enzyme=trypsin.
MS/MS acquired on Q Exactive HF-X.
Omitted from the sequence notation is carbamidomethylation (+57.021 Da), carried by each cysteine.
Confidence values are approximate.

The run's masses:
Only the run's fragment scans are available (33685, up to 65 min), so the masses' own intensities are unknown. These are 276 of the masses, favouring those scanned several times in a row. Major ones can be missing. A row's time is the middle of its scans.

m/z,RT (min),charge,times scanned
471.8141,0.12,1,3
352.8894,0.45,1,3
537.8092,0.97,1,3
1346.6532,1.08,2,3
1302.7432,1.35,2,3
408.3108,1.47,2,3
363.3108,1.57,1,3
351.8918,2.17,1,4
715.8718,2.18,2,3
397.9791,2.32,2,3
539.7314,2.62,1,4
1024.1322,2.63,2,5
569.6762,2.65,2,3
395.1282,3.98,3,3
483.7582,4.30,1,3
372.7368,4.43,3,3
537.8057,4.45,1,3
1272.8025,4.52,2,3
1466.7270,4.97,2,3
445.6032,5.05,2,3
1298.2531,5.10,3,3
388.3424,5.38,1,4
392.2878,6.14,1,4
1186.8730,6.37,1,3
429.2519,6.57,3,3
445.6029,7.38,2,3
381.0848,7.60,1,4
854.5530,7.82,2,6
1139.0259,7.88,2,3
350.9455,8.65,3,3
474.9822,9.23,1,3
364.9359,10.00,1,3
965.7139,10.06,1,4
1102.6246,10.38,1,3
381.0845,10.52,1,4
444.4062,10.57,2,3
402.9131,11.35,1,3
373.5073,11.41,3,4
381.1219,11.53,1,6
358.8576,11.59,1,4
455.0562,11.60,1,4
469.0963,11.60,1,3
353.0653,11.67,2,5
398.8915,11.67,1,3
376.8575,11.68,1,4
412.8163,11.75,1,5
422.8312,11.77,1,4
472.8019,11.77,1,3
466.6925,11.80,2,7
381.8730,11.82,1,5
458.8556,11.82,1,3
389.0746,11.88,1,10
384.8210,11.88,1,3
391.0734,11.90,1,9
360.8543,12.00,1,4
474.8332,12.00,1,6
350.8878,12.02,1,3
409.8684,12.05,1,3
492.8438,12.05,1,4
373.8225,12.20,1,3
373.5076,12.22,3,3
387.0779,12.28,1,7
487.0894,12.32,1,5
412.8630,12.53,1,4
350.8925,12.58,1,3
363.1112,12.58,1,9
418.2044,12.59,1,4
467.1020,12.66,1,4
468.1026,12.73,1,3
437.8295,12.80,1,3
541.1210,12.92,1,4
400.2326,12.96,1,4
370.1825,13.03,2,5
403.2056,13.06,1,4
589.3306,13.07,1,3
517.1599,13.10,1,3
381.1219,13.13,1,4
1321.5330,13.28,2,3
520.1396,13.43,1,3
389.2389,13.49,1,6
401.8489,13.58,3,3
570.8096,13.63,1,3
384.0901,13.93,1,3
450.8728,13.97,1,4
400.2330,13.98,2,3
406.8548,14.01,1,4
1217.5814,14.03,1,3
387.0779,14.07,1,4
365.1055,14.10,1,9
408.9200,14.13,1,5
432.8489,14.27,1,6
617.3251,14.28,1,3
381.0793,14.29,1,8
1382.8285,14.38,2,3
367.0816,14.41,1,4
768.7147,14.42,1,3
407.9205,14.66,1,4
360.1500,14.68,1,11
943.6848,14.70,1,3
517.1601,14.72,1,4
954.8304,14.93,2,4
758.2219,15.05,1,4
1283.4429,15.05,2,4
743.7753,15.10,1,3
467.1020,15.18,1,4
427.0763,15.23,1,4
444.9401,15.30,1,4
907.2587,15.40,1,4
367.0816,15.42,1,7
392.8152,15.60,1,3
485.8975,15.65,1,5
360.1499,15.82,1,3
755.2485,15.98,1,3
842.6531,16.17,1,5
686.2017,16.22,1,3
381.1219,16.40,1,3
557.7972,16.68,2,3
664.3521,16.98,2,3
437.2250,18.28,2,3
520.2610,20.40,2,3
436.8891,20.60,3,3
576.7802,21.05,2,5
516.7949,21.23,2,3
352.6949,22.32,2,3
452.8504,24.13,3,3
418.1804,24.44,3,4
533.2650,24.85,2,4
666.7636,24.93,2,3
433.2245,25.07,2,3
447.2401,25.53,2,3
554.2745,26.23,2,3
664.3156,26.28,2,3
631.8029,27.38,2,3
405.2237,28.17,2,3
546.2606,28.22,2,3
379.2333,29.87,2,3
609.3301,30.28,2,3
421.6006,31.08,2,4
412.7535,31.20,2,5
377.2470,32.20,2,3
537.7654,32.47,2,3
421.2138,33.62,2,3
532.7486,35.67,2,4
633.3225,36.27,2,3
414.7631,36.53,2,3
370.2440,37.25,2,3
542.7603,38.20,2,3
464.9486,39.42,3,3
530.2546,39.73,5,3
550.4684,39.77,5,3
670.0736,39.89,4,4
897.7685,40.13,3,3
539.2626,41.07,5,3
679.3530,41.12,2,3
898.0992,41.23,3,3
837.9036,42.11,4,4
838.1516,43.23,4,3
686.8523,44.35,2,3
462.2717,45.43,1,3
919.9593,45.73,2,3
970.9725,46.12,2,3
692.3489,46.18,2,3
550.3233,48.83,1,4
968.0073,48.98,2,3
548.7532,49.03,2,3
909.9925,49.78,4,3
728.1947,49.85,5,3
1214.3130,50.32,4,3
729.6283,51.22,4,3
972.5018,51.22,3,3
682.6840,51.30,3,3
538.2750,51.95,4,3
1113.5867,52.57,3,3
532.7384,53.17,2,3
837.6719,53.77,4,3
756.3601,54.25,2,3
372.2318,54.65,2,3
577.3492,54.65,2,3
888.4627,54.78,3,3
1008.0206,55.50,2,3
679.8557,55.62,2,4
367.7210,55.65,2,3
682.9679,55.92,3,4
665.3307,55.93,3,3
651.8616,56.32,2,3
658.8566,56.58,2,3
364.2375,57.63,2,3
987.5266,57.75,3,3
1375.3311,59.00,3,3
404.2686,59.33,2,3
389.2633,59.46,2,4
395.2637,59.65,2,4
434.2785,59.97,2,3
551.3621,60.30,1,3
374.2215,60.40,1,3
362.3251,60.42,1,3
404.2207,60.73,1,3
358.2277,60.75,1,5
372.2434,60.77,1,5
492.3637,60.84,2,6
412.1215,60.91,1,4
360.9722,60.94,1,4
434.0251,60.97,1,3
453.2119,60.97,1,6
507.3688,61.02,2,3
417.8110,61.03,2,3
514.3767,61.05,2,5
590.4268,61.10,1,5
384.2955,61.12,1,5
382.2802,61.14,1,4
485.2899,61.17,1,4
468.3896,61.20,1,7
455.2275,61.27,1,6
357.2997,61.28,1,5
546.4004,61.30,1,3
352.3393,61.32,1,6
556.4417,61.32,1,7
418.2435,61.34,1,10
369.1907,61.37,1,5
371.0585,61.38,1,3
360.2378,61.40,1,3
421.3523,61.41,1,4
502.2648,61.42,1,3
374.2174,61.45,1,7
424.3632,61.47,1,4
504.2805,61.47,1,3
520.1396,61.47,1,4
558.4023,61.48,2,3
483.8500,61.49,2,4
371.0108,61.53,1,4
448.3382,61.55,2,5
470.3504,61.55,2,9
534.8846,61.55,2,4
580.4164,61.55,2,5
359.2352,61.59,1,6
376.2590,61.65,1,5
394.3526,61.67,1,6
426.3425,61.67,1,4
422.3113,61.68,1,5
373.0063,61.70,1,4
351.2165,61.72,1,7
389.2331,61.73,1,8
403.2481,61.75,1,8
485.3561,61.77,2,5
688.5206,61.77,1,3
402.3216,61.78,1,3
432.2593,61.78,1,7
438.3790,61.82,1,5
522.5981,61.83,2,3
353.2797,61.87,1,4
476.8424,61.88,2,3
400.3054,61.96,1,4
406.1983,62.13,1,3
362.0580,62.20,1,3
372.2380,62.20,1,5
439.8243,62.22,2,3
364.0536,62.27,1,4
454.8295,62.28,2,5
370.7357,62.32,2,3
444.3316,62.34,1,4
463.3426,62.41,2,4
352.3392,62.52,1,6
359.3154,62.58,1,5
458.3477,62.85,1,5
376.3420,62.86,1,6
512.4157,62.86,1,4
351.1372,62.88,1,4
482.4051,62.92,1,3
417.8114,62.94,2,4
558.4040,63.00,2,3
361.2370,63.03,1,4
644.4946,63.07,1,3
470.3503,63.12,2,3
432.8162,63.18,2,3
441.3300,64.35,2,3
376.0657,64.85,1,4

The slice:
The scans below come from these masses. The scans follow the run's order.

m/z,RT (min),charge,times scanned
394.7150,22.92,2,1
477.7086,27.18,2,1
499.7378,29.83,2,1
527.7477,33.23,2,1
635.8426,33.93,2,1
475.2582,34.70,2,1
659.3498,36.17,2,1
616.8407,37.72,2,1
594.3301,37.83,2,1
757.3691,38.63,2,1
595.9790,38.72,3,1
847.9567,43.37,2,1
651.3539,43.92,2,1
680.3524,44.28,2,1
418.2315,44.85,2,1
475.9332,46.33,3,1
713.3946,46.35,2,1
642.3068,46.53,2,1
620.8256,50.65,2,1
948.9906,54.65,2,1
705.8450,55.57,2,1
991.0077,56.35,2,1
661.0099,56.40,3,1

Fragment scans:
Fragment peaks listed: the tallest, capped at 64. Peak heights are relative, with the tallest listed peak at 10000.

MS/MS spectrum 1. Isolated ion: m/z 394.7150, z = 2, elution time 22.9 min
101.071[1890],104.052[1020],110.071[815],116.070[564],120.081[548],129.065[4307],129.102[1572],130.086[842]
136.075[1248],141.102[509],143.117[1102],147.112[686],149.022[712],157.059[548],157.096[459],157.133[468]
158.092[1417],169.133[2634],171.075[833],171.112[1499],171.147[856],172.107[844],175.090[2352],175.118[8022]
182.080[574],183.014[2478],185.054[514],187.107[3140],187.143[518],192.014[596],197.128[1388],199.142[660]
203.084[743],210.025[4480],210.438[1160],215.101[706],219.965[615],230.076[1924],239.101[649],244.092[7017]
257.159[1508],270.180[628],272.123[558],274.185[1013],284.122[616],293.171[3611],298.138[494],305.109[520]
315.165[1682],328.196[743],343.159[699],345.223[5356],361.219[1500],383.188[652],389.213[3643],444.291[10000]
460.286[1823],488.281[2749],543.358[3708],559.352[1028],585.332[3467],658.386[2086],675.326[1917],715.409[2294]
Match: none found
Several fragments fit a peptide of similar m/z: AGDVVAVR (2+), giving 129.065 is b2, 175.118 is y1, 244.092 is b3, 274.185 is y2, 343.159 is b4, 345.223 is y3, 444.291 is y4, 543.358 is y5, 658.386 is y6, 715.409 is y7

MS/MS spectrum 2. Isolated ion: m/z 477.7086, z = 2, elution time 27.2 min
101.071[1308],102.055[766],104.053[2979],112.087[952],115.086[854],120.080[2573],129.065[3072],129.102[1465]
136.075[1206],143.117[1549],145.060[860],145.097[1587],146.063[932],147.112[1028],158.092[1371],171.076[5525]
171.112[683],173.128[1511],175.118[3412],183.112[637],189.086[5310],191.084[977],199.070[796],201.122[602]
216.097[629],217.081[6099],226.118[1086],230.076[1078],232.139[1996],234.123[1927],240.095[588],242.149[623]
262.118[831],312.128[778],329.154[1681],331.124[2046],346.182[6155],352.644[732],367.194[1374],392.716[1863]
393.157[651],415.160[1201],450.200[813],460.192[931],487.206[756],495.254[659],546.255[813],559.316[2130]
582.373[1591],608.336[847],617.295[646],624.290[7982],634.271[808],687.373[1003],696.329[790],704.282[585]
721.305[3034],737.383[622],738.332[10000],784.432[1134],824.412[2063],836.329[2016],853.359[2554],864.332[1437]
Match: TDNFMNGR, 99%
Explained peaks: 104.053 is M immonium, 112.087 is R-NH3 immonium, 120.080 is F immonium, 158.092 is y1-NH3, 175.118 is y1, 189.086 is a2, 199.070 is b2-H2O, 217.081 is b2, 230.076 is DN internal, 232.139 is y2, 234.123 is NF-CO internal, 262.118 is NF internal, 329.154 is y3-NH3, 331.124 is b3, 346.182 is y3, 393.157 is NFM internal, 460.192 is y4-NH3, 624.290 is y5, 721.305 is y6-NH3, 738.332 is y6, 836.329 is y7-NH3, 853.359 is y7
Likely also present: MSELQYGK (2+), giving 147.112 is y1, 367.194 is y3, 495.254 is y4, 608.336 is y5, 737.383 is y6, 824.412 is y7

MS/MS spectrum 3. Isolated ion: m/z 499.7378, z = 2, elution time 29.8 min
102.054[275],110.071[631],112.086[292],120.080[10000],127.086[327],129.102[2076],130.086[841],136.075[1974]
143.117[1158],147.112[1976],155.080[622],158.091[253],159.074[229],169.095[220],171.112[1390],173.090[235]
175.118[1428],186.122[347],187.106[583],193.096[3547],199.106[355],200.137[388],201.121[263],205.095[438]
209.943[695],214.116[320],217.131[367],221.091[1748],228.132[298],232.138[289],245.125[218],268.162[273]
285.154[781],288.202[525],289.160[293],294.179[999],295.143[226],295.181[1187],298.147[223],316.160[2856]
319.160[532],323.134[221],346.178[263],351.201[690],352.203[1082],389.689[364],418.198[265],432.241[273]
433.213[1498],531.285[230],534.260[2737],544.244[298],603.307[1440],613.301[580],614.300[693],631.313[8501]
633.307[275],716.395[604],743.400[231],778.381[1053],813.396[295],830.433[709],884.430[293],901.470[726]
Match: GYFPTSGNR, 99%
Explained peaks: 112.086 is R-NH3 immonium, 120.080 is F immonium, 136.075 is Y immonium, 158.091 is y1-NH3, 171.112 is PT-CO internal, 175.118 is y1, 193.096 is a2, 199.106 is PT internal, 217.131 is FP-CO internal, 221.091 is b2, 245.125 is FP internal, 289.160 is y2, 316.160 is y6++, 346.178 is y3, 389.689 is y7++, 433.213 is y4, 534.260 is y5, 613.301 is y6-H2O, 631.313 is y6, 778.381 is y7

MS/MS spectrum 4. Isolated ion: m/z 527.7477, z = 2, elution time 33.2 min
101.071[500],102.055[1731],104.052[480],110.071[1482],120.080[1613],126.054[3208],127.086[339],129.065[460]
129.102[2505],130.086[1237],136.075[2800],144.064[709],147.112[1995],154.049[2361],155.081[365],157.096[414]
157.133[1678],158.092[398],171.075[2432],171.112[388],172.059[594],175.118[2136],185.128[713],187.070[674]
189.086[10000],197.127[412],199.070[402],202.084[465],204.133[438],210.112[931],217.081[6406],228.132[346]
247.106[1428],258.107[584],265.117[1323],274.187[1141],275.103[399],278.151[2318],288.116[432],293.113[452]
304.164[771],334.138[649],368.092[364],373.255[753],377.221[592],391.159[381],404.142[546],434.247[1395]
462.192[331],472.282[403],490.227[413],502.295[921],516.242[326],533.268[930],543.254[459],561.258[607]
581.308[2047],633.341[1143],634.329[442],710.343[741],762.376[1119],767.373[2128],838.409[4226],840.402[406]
Match: SEAGEFGVMK, 99%
Explained peaks: 101.071 is AG-CO internal, 102.055 is E immonium, 104.052 is M immonium, 120.080 is F immonium, 129.065 is AG internal, 129.102 is y1-H2O, 130.086 is y1-NH3, 147.112 is y1, 157.096 is GV internal, 187.070 is GE internal, 189.086 is a2, 199.070 is b2-H2O, 217.081 is b2, 258.107 is EAG internal, 278.151 is y2, 288.116 is b3, 304.164 is FGV internal, 334.138 is GEF internal, 377.221 is y3, 391.159 is GEFG internal, 581.308 is y5, 710.343 is y6, 767.373 is y7, 838.409 is y8

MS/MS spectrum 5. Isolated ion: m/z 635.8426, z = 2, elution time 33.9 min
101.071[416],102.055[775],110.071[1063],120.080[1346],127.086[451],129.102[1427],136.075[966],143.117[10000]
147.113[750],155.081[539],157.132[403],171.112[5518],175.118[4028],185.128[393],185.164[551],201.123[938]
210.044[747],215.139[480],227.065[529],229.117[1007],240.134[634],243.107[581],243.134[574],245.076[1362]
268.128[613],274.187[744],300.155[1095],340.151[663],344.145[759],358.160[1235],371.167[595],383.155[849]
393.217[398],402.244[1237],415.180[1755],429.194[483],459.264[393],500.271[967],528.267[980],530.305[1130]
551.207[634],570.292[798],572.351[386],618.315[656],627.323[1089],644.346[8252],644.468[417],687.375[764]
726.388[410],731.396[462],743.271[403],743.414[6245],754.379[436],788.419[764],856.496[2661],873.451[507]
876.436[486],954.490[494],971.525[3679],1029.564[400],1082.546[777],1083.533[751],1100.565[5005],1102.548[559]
Match: AVEDLVNQQVR, 99%
Explained peaks: 101.071 is Q immonium, 102.055 is E immonium, 143.117 is a2, 171.112 is b2, 175.118 is y1, 201.123 is VE-CO internal, 227.065 is ED-H2O internal, 229.117 is VE internal, 243.107 is NQ internal, 245.076 is ED internal, 274.187 is y2, 300.155 is b3, 340.151 is EDL-H2O internal, 344.145 is VED internal, 358.160 is EDL internal, 371.167 is NQQ internal, 402.244 is y3, 415.180 is b4, 500.271 is a5, 528.267 is b5, 530.305 is y4, 644.346 is y5, 726.388 is y6-NH3, 743.414 is y6, 856.496 is y7, 954.490 is y8-NH3, 971.525 is y8, 1082.546 is y9-H2O, 1083.533 is y9-NH3, 1100.565 is y9

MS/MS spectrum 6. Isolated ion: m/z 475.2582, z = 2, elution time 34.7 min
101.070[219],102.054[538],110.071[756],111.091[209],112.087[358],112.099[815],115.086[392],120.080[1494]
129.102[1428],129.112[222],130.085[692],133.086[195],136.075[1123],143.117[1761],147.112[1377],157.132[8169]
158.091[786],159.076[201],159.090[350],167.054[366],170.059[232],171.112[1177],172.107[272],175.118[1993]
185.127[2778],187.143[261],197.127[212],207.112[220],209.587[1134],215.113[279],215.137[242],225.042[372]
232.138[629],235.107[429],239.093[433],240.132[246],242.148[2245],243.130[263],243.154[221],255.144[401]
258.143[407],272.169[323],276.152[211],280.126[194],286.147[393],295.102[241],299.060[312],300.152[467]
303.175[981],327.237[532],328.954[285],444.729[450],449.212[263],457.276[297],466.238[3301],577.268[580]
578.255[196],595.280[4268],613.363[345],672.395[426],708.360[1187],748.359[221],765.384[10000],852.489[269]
Match: ALGLEYAGR, 99%
Explained peaks: 102.054 is E immonium, 112.087 is R-NH3 immonium, 129.112 is R immonium, 136.075 is Y immonium, 143.117 is LG-CO internal, 157.132 is a2, 158.091 is y1-NH3, 171.112 is LG internal, 175.118 is y1, 185.127 is b2, 207.112 is YA-CO internal, 215.113 is y2-NH3, 215.137 is LE-CO internal, 232.138 is y2, 235.107 is YA internal, 242.148 is b3, 243.130 is LE internal, 286.147 is y3-NH3, 300.152 is GLE internal, 303.175 is y3, 449.212 is y4-NH3, 466.238 is y4, 577.268 is y5-H2O, 578.255 is y5-NH3, 595.280 is y5, 708.360 is y6, 748.359 is y7-NH3, 765.384 is y7

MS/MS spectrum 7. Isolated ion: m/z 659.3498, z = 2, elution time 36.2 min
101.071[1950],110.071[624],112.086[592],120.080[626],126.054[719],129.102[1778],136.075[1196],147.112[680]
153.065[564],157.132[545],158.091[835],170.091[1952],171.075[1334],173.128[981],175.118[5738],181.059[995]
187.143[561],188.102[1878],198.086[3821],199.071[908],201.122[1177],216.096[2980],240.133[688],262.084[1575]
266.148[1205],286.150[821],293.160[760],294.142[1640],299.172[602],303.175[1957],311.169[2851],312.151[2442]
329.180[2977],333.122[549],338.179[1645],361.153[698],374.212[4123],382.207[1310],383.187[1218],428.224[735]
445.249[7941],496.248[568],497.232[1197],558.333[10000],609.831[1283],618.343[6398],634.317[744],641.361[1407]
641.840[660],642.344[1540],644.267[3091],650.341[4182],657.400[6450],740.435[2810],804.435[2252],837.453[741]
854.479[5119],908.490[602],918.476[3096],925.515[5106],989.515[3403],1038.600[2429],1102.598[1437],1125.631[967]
Match: QSLANM[Oxidation]VLAAQR, 99%
Explained peaks: 101.071 is a1, 112.086 is R-NH3 immonium, 158.091 is y1-NH3, 173.128 is SL-CO internal, 175.118 is y1, 188.102 is a2, 198.086 is b2-H2O, 199.071 is b2-NH3, 201.122 is SL internal, 216.096 is b2, 262.084 is NM[Oxidation] internal, 286.150 is y2-NH3, 299.172 is LAN internal, 303.175 is y2, 311.169 is b3-H2O, 312.151 is b3-NH3, 329.180 is b3, 333.122 is ANM[Oxidation] internal, 361.153 is NM[Oxidation]V internal, 374.212 is y3, 382.207 is b4-H2O, 383.187 is b4-NH3, 428.224 is y4-NH3, 445.249 is y4, 496.248 is b5-H2O, 497.232 is b5-NH3, 558.333 is y5, 644.267 is b6-NH3, 650.341 is p-H2O++, 657.400 is y6, 740.435 is y7-CH4SO, 804.435 is y7, 854.479 is y8-CH4SO, 918.476 is y8, 925.515 is y9-CH4SO, 989.515 is y9, 1038.600 is y10-CH4SO, 1102.598 is y10, 1125.631 is y11-CH4SO

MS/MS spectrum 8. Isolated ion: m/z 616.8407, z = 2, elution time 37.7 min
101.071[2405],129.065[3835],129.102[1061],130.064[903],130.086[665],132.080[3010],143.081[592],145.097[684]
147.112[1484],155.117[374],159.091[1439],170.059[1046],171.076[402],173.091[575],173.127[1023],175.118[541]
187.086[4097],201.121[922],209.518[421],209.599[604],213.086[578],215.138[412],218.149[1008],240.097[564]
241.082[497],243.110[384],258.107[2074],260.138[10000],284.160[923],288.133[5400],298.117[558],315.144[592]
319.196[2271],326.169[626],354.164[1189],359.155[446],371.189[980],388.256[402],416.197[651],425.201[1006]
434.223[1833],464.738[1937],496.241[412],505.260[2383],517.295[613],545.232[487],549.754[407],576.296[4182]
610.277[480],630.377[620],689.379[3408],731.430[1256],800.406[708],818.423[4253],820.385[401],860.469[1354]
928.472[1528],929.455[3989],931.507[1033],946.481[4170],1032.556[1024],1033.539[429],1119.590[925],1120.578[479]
Match: ISTAETLEQLK, 45%; LSTAETLEQLK, 45%
Explained peaks (best match): 101.071 is Q immonium, 129.102 is y1-H2O, 130.086 is y1-NH3, 147.112 is y1, 173.127 is a2, 201.121 is b2, 284.160 is b3-H2O, 388.256 is y3, 517.295 is y4, 630.377 is y5, 731.430 is y6, 860.469 is y7, 931.507 is y8, 1032.556 is y9, 1119.590 is y10

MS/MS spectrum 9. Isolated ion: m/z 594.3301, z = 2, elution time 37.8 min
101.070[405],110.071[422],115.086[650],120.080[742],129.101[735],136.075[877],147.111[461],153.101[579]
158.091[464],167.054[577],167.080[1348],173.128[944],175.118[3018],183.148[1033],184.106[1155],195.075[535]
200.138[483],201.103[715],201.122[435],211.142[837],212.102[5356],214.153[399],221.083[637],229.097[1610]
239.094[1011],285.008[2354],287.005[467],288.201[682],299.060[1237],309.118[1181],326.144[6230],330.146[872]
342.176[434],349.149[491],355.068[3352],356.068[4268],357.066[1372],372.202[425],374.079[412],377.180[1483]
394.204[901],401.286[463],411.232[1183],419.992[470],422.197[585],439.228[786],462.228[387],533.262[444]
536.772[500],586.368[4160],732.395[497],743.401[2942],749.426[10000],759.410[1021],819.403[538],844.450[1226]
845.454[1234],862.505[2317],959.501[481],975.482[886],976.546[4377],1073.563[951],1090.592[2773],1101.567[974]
Match: PNNIYGQIIR, 99%
Explained peaks: 101.070 is Q immonium, 136.075 is Y immonium, 158.091 is y1-NH3, 175.118 is y1, 184.106 is a2, 195.075 is b2-NH3, 212.102 is b2, 288.201 is y2, 309.118 is b3-NH3, 326.144 is b3, 342.176 is NNI internal, 349.149 is YGQ internal, 401.286 is y3, 411.232 is a4, 422.197 is b4-NH3, 439.228 is b4, 462.228 is IYGQ internal, 586.368 is y5, 732.395 is y6-NH3, 749.426 is y6, 862.505 is y7, 976.546 is y8, 1073.563 is y9-NH3, 1090.592 is y9

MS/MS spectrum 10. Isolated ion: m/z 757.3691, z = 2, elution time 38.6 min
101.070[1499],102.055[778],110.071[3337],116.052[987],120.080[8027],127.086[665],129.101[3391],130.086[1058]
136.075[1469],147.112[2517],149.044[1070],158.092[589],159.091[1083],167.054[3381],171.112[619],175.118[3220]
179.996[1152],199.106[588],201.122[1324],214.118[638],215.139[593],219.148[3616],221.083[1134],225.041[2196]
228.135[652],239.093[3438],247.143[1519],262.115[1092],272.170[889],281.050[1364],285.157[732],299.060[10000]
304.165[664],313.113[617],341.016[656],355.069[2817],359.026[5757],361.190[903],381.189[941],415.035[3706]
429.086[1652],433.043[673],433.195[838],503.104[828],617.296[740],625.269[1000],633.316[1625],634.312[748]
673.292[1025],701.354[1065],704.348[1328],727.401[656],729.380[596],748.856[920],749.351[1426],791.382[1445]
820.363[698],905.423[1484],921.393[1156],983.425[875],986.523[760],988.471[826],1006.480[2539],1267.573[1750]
Match: VFGGFTNSASLNGDK, 99%
Explained peaks: 120.080 is F immonium, 129.101 is y1-H2O, 130.086 is y1-NH3, 147.112 is y1, 219.148 is a2, 247.143 is b2, 262.115 is FGG internal, 285.157 is LNG internal, 304.165 is b3, 361.190 is b4, 433.195 is y4, 633.316 is y6, 634.312 is y13++, 704.348 is y7, 748.856 is p-NH3++, 791.382 is y8, 905.423 is y9, 988.471 is y10-H2O, 1006.480 is y10, 1267.573 is y13

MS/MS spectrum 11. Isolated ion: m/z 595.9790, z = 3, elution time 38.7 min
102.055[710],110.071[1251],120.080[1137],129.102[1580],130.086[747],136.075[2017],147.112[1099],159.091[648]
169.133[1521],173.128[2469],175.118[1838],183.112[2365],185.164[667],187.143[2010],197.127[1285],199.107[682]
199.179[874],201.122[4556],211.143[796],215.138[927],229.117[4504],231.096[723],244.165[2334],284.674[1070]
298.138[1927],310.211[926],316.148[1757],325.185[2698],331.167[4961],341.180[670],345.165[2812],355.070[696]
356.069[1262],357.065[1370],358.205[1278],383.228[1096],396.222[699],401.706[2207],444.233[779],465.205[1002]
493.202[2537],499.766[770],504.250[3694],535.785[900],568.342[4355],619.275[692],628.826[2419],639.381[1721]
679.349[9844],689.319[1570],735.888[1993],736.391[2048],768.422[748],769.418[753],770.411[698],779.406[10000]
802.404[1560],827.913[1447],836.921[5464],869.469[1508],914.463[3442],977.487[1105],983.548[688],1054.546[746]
Match: LDSITWRPVVDNNTR, 99%
Explained peaks: 159.091 is W immonium, 169.133 is PV-CO internal, 175.118 is y1, 187.143 is IT-CO internal, 197.127 is PV internal, 201.122 is a2, 215.138 is IT internal, 229.117 is b2, 298.138 is b3-H2O, 316.148 is b3, 444.233 is TWR internal, 504.250 is y4, 535.785 is y9++, 619.275 is y5, 628.826 is y10++, 679.349 is y11++, 735.888 is y12++, 736.391 is y12++ isotope, 779.406 is y13++, 827.913 is y14-H2O++, 836.921 is y14++, 914.463 is y8

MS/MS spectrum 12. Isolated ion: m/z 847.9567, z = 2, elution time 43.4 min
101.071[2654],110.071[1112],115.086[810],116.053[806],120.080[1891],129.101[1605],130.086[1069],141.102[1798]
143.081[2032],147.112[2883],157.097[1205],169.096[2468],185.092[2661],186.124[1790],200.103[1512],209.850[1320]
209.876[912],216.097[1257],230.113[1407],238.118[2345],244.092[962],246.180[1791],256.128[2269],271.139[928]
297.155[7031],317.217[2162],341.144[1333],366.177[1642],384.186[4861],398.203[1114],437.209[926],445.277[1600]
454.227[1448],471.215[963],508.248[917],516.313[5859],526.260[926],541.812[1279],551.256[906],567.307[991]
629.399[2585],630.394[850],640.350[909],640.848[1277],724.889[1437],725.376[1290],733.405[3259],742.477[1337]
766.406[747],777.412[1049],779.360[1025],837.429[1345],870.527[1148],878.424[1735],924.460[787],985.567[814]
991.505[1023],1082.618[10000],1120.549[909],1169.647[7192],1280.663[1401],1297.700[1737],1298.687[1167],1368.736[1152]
Match: AASPAQSPDQLIAQAVK, 99%
Explained peaks: 101.071 is Q immonium, 115.086 is a2, 129.101 is y1-H2O, 130.086 is y1-NH3, 141.102 is PA-CO internal, 143.081 is b2, 147.112 is y1, 157.097 is SP-CO internal, 169.096 is PA internal, 185.092 is SP internal, 200.103 is AQ internal, 216.097 is QS internal, 230.113 is b3, 238.118 is ASP-H2O internal, 244.092 is DQ internal, 246.180 is y2, 256.128 is ASP internal, 271.139 is AQA internal, 297.155 is PAQ internal, 317.217 is y3, 341.144 is PDQ internal, 384.186 is SPAQ internal, 398.203 is b5, 445.277 is y4, 454.227 is PDQL internal, 508.248 is b6-H2O, 516.313 is y5, 526.260 is b6, 541.812 is y10++, 629.399 is y6, 640.350 is y12-H2O++, 640.848 is y12-NH3++, 724.889 is y14-NH3++, 733.405 is y14++, 742.477 is y7, 870.527 is y8, 985.567 is y9, 1082.618 is y10, 1169.647 is y11, 1297.700 is y12, 1368.736 is y13

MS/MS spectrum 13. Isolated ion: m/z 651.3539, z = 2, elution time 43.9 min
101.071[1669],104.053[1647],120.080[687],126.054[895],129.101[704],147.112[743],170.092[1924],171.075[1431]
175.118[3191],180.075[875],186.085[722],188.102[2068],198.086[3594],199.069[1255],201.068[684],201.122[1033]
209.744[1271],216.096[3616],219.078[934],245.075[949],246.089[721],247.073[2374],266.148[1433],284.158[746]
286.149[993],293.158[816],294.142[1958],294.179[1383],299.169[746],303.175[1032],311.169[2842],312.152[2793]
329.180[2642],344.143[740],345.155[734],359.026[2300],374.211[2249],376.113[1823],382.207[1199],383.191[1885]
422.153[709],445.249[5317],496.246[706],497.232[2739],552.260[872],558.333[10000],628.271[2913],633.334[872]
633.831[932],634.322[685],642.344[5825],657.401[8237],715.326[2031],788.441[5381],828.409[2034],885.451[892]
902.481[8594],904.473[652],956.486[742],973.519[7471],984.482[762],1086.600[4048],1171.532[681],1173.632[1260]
Against scan 7, the neutral mass is about 15.99 Da lighter. The peaks in common include that scan's b2, b3, y1, y2, y3, y4, y5 and y6. Shifted by that mass: scan 7's y7 to 788.441, y8 to 902.481, y9 to 973.519, y10 to 1086.600.
Match: QSLANMVLAAQR, 99%
Explained peaks: 101.071 is a1, 104.053 is M immonium, 175.118 is y1, 186.085 is AN internal, 188.102 is a2, 198.086 is b2-H2O, 199.069 is b2-NH3, 201.122 is SL internal, 216.096 is b2, 246.089 is NM internal, 286.149 is y2-NH3, 299.169 is LAN internal, 303.175 is y2, 311.169 is b3-H2O, 312.152 is b3-NH3, 329.180 is b3, 345.155 is NMV internal, 374.211 is y3, 382.207 is b4-H2O, 383.191 is b4-NH3, 445.249 is y4, 496.246 is b5-H2O, 497.232 is b5-NH3, 558.333 is y5, 628.271 is b6-NH3, 642.344 is p-H2O++, 657.401 is y6, 788.441 is y7, 885.451 is y8-NH3, 902.481 is y8, 956.486 is y9-NH3, 973.519 is y9, 1086.600 is y10, 1173.632 is y11
Likely also present: MDEVIYEEFK (2+), giving 147.112 is y1, 247.073 is b2, 294.179 is y2, 376.113 is b3, 552.260 is y4, 715.326 is y5, 828.409 is y6

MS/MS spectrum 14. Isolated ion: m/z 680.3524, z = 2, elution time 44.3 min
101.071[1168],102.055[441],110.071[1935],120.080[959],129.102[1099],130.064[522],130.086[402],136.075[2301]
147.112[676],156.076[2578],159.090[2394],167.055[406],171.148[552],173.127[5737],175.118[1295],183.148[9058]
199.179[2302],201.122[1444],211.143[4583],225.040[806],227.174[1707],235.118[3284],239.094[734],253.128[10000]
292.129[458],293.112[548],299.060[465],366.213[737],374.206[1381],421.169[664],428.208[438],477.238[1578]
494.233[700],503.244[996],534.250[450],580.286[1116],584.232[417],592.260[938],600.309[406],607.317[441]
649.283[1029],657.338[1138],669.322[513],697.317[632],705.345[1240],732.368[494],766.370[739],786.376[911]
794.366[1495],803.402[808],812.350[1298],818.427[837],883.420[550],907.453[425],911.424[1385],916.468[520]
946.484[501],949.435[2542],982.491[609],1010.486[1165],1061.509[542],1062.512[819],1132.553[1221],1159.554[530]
Match: not identified

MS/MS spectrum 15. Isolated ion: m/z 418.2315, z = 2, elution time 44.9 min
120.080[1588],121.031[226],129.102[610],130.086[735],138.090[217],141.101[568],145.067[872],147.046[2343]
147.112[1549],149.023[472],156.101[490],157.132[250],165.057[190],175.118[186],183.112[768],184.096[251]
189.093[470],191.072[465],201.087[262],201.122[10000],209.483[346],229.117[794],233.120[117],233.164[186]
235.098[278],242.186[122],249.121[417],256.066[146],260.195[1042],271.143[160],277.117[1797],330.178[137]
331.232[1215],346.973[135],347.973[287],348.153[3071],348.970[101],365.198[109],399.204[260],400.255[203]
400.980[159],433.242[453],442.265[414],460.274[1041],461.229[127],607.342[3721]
Match: DLFEAIK, 99%
Explained peaks: 120.080 is F immonium, 129.102 is y1-H2O, 130.086 is y1-NH3, 147.112 is y1, 201.087 is EA internal, 201.122 is a2, 229.117 is b2, 242.186 is y2-H2O, 249.121 is FE-CO internal, 260.195 is y2, 277.117 is FE internal, 331.232 is y3, 348.153 is FEA internal, 442.265 is y4-H2O, 460.274 is y4, 607.342 is y5

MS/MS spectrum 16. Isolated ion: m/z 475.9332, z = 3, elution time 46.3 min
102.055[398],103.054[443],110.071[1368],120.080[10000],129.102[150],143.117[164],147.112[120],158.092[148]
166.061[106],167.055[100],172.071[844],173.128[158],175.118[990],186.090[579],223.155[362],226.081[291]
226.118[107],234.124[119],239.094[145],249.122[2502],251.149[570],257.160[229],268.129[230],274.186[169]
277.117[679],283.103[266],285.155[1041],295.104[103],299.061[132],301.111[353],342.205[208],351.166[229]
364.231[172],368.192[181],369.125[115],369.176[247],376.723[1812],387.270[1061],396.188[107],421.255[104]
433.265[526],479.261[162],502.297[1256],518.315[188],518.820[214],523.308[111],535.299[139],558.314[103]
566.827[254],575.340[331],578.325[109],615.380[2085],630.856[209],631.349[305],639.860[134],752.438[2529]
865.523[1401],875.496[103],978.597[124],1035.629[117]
Match: FENGLLHIDLVR, 99%
Explained peaks: 102.055 is E immonium, 110.071 is H immonium, 120.080 is F immonium, 158.092 is y1-NH3, 172.071 is NG internal, 175.118 is y1, 223.155 is LH-CO internal, 249.122 is a2, 251.149 is LH internal, 257.160 is y2-NH3, 274.186 is y2, 277.117 is b2, 283.103 is ENG-H2O internal, 285.155 is NGL internal, 301.111 is ENG internal, 364.231 is LLH internal, 376.723 is y6++, 387.270 is y3, 421.255 is GLLH internal, 433.265 is y7++, 479.261 is LHID internal, 502.297 is y4, 518.315 is y9++, 518.820 is y9++ isotope, 566.827 is y10-NH3++, 575.340 is y10++, 615.380 is y5, 630.856 is y11-H2O++, 631.349 is y11-NH3++, 639.860 is y11++, 752.438 is y6, 865.523 is y7, 978.597 is y8, 1035.629 is y9

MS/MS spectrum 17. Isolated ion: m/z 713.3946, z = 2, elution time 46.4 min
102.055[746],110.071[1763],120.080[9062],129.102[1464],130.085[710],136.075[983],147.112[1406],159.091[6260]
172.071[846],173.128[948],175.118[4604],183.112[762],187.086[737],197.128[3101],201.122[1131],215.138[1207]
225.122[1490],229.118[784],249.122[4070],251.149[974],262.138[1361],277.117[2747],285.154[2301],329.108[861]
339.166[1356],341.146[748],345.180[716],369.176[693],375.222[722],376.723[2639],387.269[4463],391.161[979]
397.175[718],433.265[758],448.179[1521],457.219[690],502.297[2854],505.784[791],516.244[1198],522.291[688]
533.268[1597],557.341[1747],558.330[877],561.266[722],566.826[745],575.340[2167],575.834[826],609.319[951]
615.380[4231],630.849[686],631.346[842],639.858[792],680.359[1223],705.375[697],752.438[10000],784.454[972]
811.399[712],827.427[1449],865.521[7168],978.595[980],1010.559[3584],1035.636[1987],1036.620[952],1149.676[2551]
The same neutral mass as scan 16, in a different charge state and at about the same time. Recurring here: that scan's y6, y6++, y7, y7++, y8, y9, y10++ and y11++.
Match: FENGLLHIDLVR, 99%
Explained peaks: 102.055 is E immonium, 110.071 is H immonium, 120.080 is F immonium, 172.071 is NG internal, 175.118 is y1, 201.122 is ID-CO internal, 229.118 is ID internal, 249.122 is a2, 251.149 is LH internal, 277.117 is b2, 285.154 is NGL internal, 376.723 is y6++, 387.269 is y3, 391.161 is b3, 433.265 is y7++, 448.179 is b4, 502.297 is y4, 533.268 is a5, 561.266 is b5, 566.826 is y10-NH3++, 575.340 is y10++, 615.380 is y5, 630.849 is y11-H2O++, 631.346 is y11-NH3++, 639.858 is y11++, 752.438 is y6, 811.399 is b7, 865.521 is y7, 978.595 is y8, 1035.636 is y9, 1149.676 is y10

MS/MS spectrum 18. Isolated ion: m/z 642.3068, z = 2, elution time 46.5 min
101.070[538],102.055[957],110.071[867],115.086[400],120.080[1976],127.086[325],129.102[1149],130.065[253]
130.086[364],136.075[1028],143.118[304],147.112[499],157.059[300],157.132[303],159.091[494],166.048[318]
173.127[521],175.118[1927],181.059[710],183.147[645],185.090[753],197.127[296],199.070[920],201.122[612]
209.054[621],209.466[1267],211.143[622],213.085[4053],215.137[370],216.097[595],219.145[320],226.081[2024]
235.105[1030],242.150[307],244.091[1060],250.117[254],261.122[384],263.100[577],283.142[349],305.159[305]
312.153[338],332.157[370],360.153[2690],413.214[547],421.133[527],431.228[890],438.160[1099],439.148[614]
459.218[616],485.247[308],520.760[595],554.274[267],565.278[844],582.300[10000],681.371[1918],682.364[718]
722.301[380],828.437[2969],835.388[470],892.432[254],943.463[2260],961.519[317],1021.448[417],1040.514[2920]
Match: ENPDFVPYFR, 99%
Explained peaks: 102.055 is a1, 120.080 is F immonium, 136.075 is Y immonium, 175.118 is y1, 185.090 is PD-CO internal, 197.127 is VP internal, 213.085 is PD internal, 216.097 is a2, 226.081 is b2-H2O, 235.105 is DF-CO internal, 244.091 is b2, 261.122 is PY internal, 263.100 is DF internal, 305.159 is y2-NH3, 360.153 is PDF internal, 438.160 is b4-H2O, 439.148 is b4-NH3, 459.218 is PDFV internal, 485.247 is y3, 520.760 is y8++, 565.278 is y4-NH3, 582.300 is y4, 681.371 is y5, 828.437 is y6, 943.463 is y7, 1040.514 is y8

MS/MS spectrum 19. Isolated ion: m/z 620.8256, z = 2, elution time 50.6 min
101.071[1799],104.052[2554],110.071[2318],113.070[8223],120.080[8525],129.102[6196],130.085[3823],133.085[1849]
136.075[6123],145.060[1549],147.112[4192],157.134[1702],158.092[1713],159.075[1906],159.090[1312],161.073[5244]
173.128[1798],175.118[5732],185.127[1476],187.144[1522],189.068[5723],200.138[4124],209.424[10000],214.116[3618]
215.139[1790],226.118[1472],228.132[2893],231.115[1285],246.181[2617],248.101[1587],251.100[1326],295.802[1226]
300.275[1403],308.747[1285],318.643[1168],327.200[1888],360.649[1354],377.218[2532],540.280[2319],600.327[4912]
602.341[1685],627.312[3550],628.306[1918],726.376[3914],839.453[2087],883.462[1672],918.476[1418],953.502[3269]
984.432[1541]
Match: GMVNLVSYMVK, 99%
Explained peaks: 104.052 is M immonium, 129.102 is y1-H2O, 130.085 is y1-NH3, 136.075 is Y immonium, 147.112 is y1, 161.073 is a2, 189.068 is b2, 246.181 is y2, 327.200 is VNL internal, 377.218 is y3, 540.280 is y4, 627.312 is y5, 726.376 is y6, 839.453 is y7, 953.502 is y8

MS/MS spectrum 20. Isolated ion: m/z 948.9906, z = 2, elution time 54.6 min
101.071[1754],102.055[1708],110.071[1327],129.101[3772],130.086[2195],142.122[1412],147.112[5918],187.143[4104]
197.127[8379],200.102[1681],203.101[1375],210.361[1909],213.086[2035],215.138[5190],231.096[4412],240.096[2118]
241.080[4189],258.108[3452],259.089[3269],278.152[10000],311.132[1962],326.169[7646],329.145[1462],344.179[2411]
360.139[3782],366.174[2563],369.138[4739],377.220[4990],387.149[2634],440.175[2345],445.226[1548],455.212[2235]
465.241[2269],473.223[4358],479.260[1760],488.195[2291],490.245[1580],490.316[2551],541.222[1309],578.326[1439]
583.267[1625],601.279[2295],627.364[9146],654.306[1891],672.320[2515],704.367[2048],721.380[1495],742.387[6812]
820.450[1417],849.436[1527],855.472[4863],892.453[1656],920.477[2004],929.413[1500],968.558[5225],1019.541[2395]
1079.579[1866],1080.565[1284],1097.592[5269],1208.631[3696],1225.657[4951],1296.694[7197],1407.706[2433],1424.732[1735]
Match: LTEEQAQELIDHLVMK, 99%
Explained peaks: 101.071 is Q immonium, 102.055 is E immonium, 110.071 is H immonium, 129.101 is y1-H2O, 130.086 is y1-NH3, 147.112 is y1, 187.143 is a2, 197.127 is b2-H2O, 200.102 is QA internal, 203.101 is TE-CO internal, 213.086 is TE-H2O internal, 215.138 is b2, 231.096 is TE internal, 240.096 is EQ-H2O internal, 241.080 is EE-H2O internal, 258.108 is EQ internal, 259.089 is EE internal, 278.152 is y2, 311.132 is EQA-H2O internal, 326.169 is b3-H2O, 329.145 is EQA internal, 344.179 is b3, 360.139 is TEE internal, 366.174 is IDH internal, 369.138 is EEQ-H2O internal, 377.220 is y3, 387.149 is EEQ internal, 445.226 is a4, 455.212 is b4-H2O, 465.241 is DHLV internal, 473.223 is b4, 479.260 is LIDH internal, 488.195 is TEEQ internal, 583.267 is b5-H2O, 601.279 is b5, 627.364 is y5, 654.306 is b6-H2O, 672.320 is b6, 704.367 is y12-NH3++, 742.387 is y6, 855.472 is y7, 892.453 is y15++, 929.413 is b8, 968.558 is y8, 1079.579 is y9-H2O, 1080.565 is y9-NH3, 1097.592 is y9, 1208.631 is y10-NH3, 1225.657 is y10, 1296.694 is y11, 1407.706 is y12-NH3, 1424.732 is y12

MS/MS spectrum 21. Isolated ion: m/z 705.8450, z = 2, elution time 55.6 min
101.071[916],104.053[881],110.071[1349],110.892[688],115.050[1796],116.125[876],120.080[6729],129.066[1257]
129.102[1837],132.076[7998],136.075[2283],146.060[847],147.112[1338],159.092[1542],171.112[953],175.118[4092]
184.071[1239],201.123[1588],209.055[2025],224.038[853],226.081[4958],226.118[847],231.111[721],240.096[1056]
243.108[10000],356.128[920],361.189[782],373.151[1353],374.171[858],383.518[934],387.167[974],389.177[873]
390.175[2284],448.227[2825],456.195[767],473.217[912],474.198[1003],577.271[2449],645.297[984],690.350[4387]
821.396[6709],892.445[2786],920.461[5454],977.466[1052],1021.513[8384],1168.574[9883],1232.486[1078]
Match: NQFTVMLESWR, 99%
Explained peaks: 101.071 is Q immonium, 104.053 is M immonium, 120.080 is F immonium, 159.092 is W immonium, 175.118 is y1, 201.123 is TV internal, 226.081 is b2-NH3, 243.108 is b2, 373.151 is b3-NH3, 374.171 is MLE internal, 390.175 is b3, 448.227 is y3, 473.217 is b4-H2O, 474.198 is b4-NH3, 577.271 is y4, 690.350 is y5, 821.396 is y6, 920.461 is y7, 1021.513 is y8, 1168.574 is y9

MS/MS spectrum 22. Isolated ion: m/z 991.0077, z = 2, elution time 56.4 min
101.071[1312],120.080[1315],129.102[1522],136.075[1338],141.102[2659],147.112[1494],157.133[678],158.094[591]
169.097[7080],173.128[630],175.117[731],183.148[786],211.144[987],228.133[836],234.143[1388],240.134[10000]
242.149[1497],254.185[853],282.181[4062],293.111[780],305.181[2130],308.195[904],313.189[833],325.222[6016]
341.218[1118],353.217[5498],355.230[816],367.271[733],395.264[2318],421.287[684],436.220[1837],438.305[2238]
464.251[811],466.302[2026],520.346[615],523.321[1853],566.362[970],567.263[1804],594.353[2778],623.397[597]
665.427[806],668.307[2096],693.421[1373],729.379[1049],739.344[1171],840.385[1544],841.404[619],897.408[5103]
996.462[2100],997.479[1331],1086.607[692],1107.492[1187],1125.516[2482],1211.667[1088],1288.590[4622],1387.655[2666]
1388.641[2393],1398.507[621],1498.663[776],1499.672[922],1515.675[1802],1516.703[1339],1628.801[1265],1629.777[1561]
Match: APAILQVYEVGTATMMASK, 99%
Explained peaks: 101.071 is Q immonium, 129.102 is y1-H2O, 136.075 is Y immonium, 141.102 is a2, 147.112 is y1, 169.097 is b2, 228.133 is QV internal, 234.143 is y2, 240.134 is b3, 242.149 is LQ internal, 282.181 is PAI internal, 293.111 is YE internal, 305.181 is y3, 325.222 is a4, 341.218 is LQV internal, 353.217 is b4, 355.230 is ILQ internal, 395.264 is PAIL internal, 436.220 is y4, 438.305 is a5, 466.302 is b5, 523.321 is PAILQ internal, 566.362 is a6, 567.263 is y5, 594.353 is b6, 665.427 is a7, 668.307 is y6, 693.421 is b7, 739.344 is y7, 840.385 is y8, 897.408 is y9, 1125.516 is y11, 1288.590 is y12, 1387.655 is y13, 1628.801 is y15

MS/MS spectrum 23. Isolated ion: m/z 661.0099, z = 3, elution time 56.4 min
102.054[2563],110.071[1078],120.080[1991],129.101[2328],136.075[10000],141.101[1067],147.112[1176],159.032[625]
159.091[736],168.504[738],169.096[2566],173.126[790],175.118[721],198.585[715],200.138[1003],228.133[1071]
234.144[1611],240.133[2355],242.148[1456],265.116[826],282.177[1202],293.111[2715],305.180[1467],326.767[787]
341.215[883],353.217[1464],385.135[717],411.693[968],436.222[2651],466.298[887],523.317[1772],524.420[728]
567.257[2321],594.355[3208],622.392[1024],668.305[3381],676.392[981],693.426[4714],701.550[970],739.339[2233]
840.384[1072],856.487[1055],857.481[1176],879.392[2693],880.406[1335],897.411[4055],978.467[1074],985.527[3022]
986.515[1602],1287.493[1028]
The same neutral mass as scan 22, at another charge and at about the same time. Recurring here: that scan's y2, y3, y4, y5, y6, y7, y8 and y9.
Match: APAILQVYEVGTATMMASK, 99%
Explained peaks: 102.054 is E immonium, 129.101 is y1-H2O, 136.075 is Y immonium, 141.101 is a2, 147.112 is y1, 169.096 is b2, 200.138 is QV-CO internal, 228.133 is QV internal, 234.144 is y2, 240.133 is b3, 242.148 is LQ internal, 265.116 is YE-CO internal, 282.177 is PAI internal, 293.111 is YE internal, 305.180 is y3, 341.215 is LQV internal, 353.217 is b4, 411.693 is y8-H2O++, 436.222 is y4, 466.298 is b5, 523.317 is PAILQ internal, 567.257 is y5, 594.355 is b6, 622.392 is PAILQV internal, 668.305 is y6, 676.392 is b7-NH3, 693.426 is b7, 739.339 is y7, 840.384 is y8, 856.487 is b8, 879.392 is y9-H2O, 897.411 is y9, 978.467 is y10-H2O, 985.527 is b9

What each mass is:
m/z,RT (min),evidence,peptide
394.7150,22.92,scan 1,unlabelled
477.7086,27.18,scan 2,TDNFMNGR
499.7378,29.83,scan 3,GYFPTSGNR
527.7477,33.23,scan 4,SEAGEFGVMK
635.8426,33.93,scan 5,AVEDLVNQQVR
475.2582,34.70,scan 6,ALGLEYAGR
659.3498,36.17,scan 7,QSLANM[Oxidation]VLAAQR
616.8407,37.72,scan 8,ISTAETLEQLK (I or L uncertain)
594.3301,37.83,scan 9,PNNIYGQIIR
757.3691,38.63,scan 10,VFGGFTNSASLNGDK
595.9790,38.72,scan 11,LDSITWRPVVDNNTR
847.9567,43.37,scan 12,AASPAQSPDQLIAQAVK
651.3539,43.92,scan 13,QSLANMVLAAQR
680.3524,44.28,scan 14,unlabelled
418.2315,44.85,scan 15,DLFEAIK
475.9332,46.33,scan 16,FENGLLHIDLVR
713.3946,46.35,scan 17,FENGLLHIDLVR
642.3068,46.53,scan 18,ENPDFVPYFR
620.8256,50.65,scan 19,GMVNLVSYMVK
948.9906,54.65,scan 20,LTEEQAQELIDHLVMK
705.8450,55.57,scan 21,NQFTVMLESWR
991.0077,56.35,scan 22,APAILQVYEVGTATMMASK
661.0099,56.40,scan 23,APAILQVYEVGTATMMASK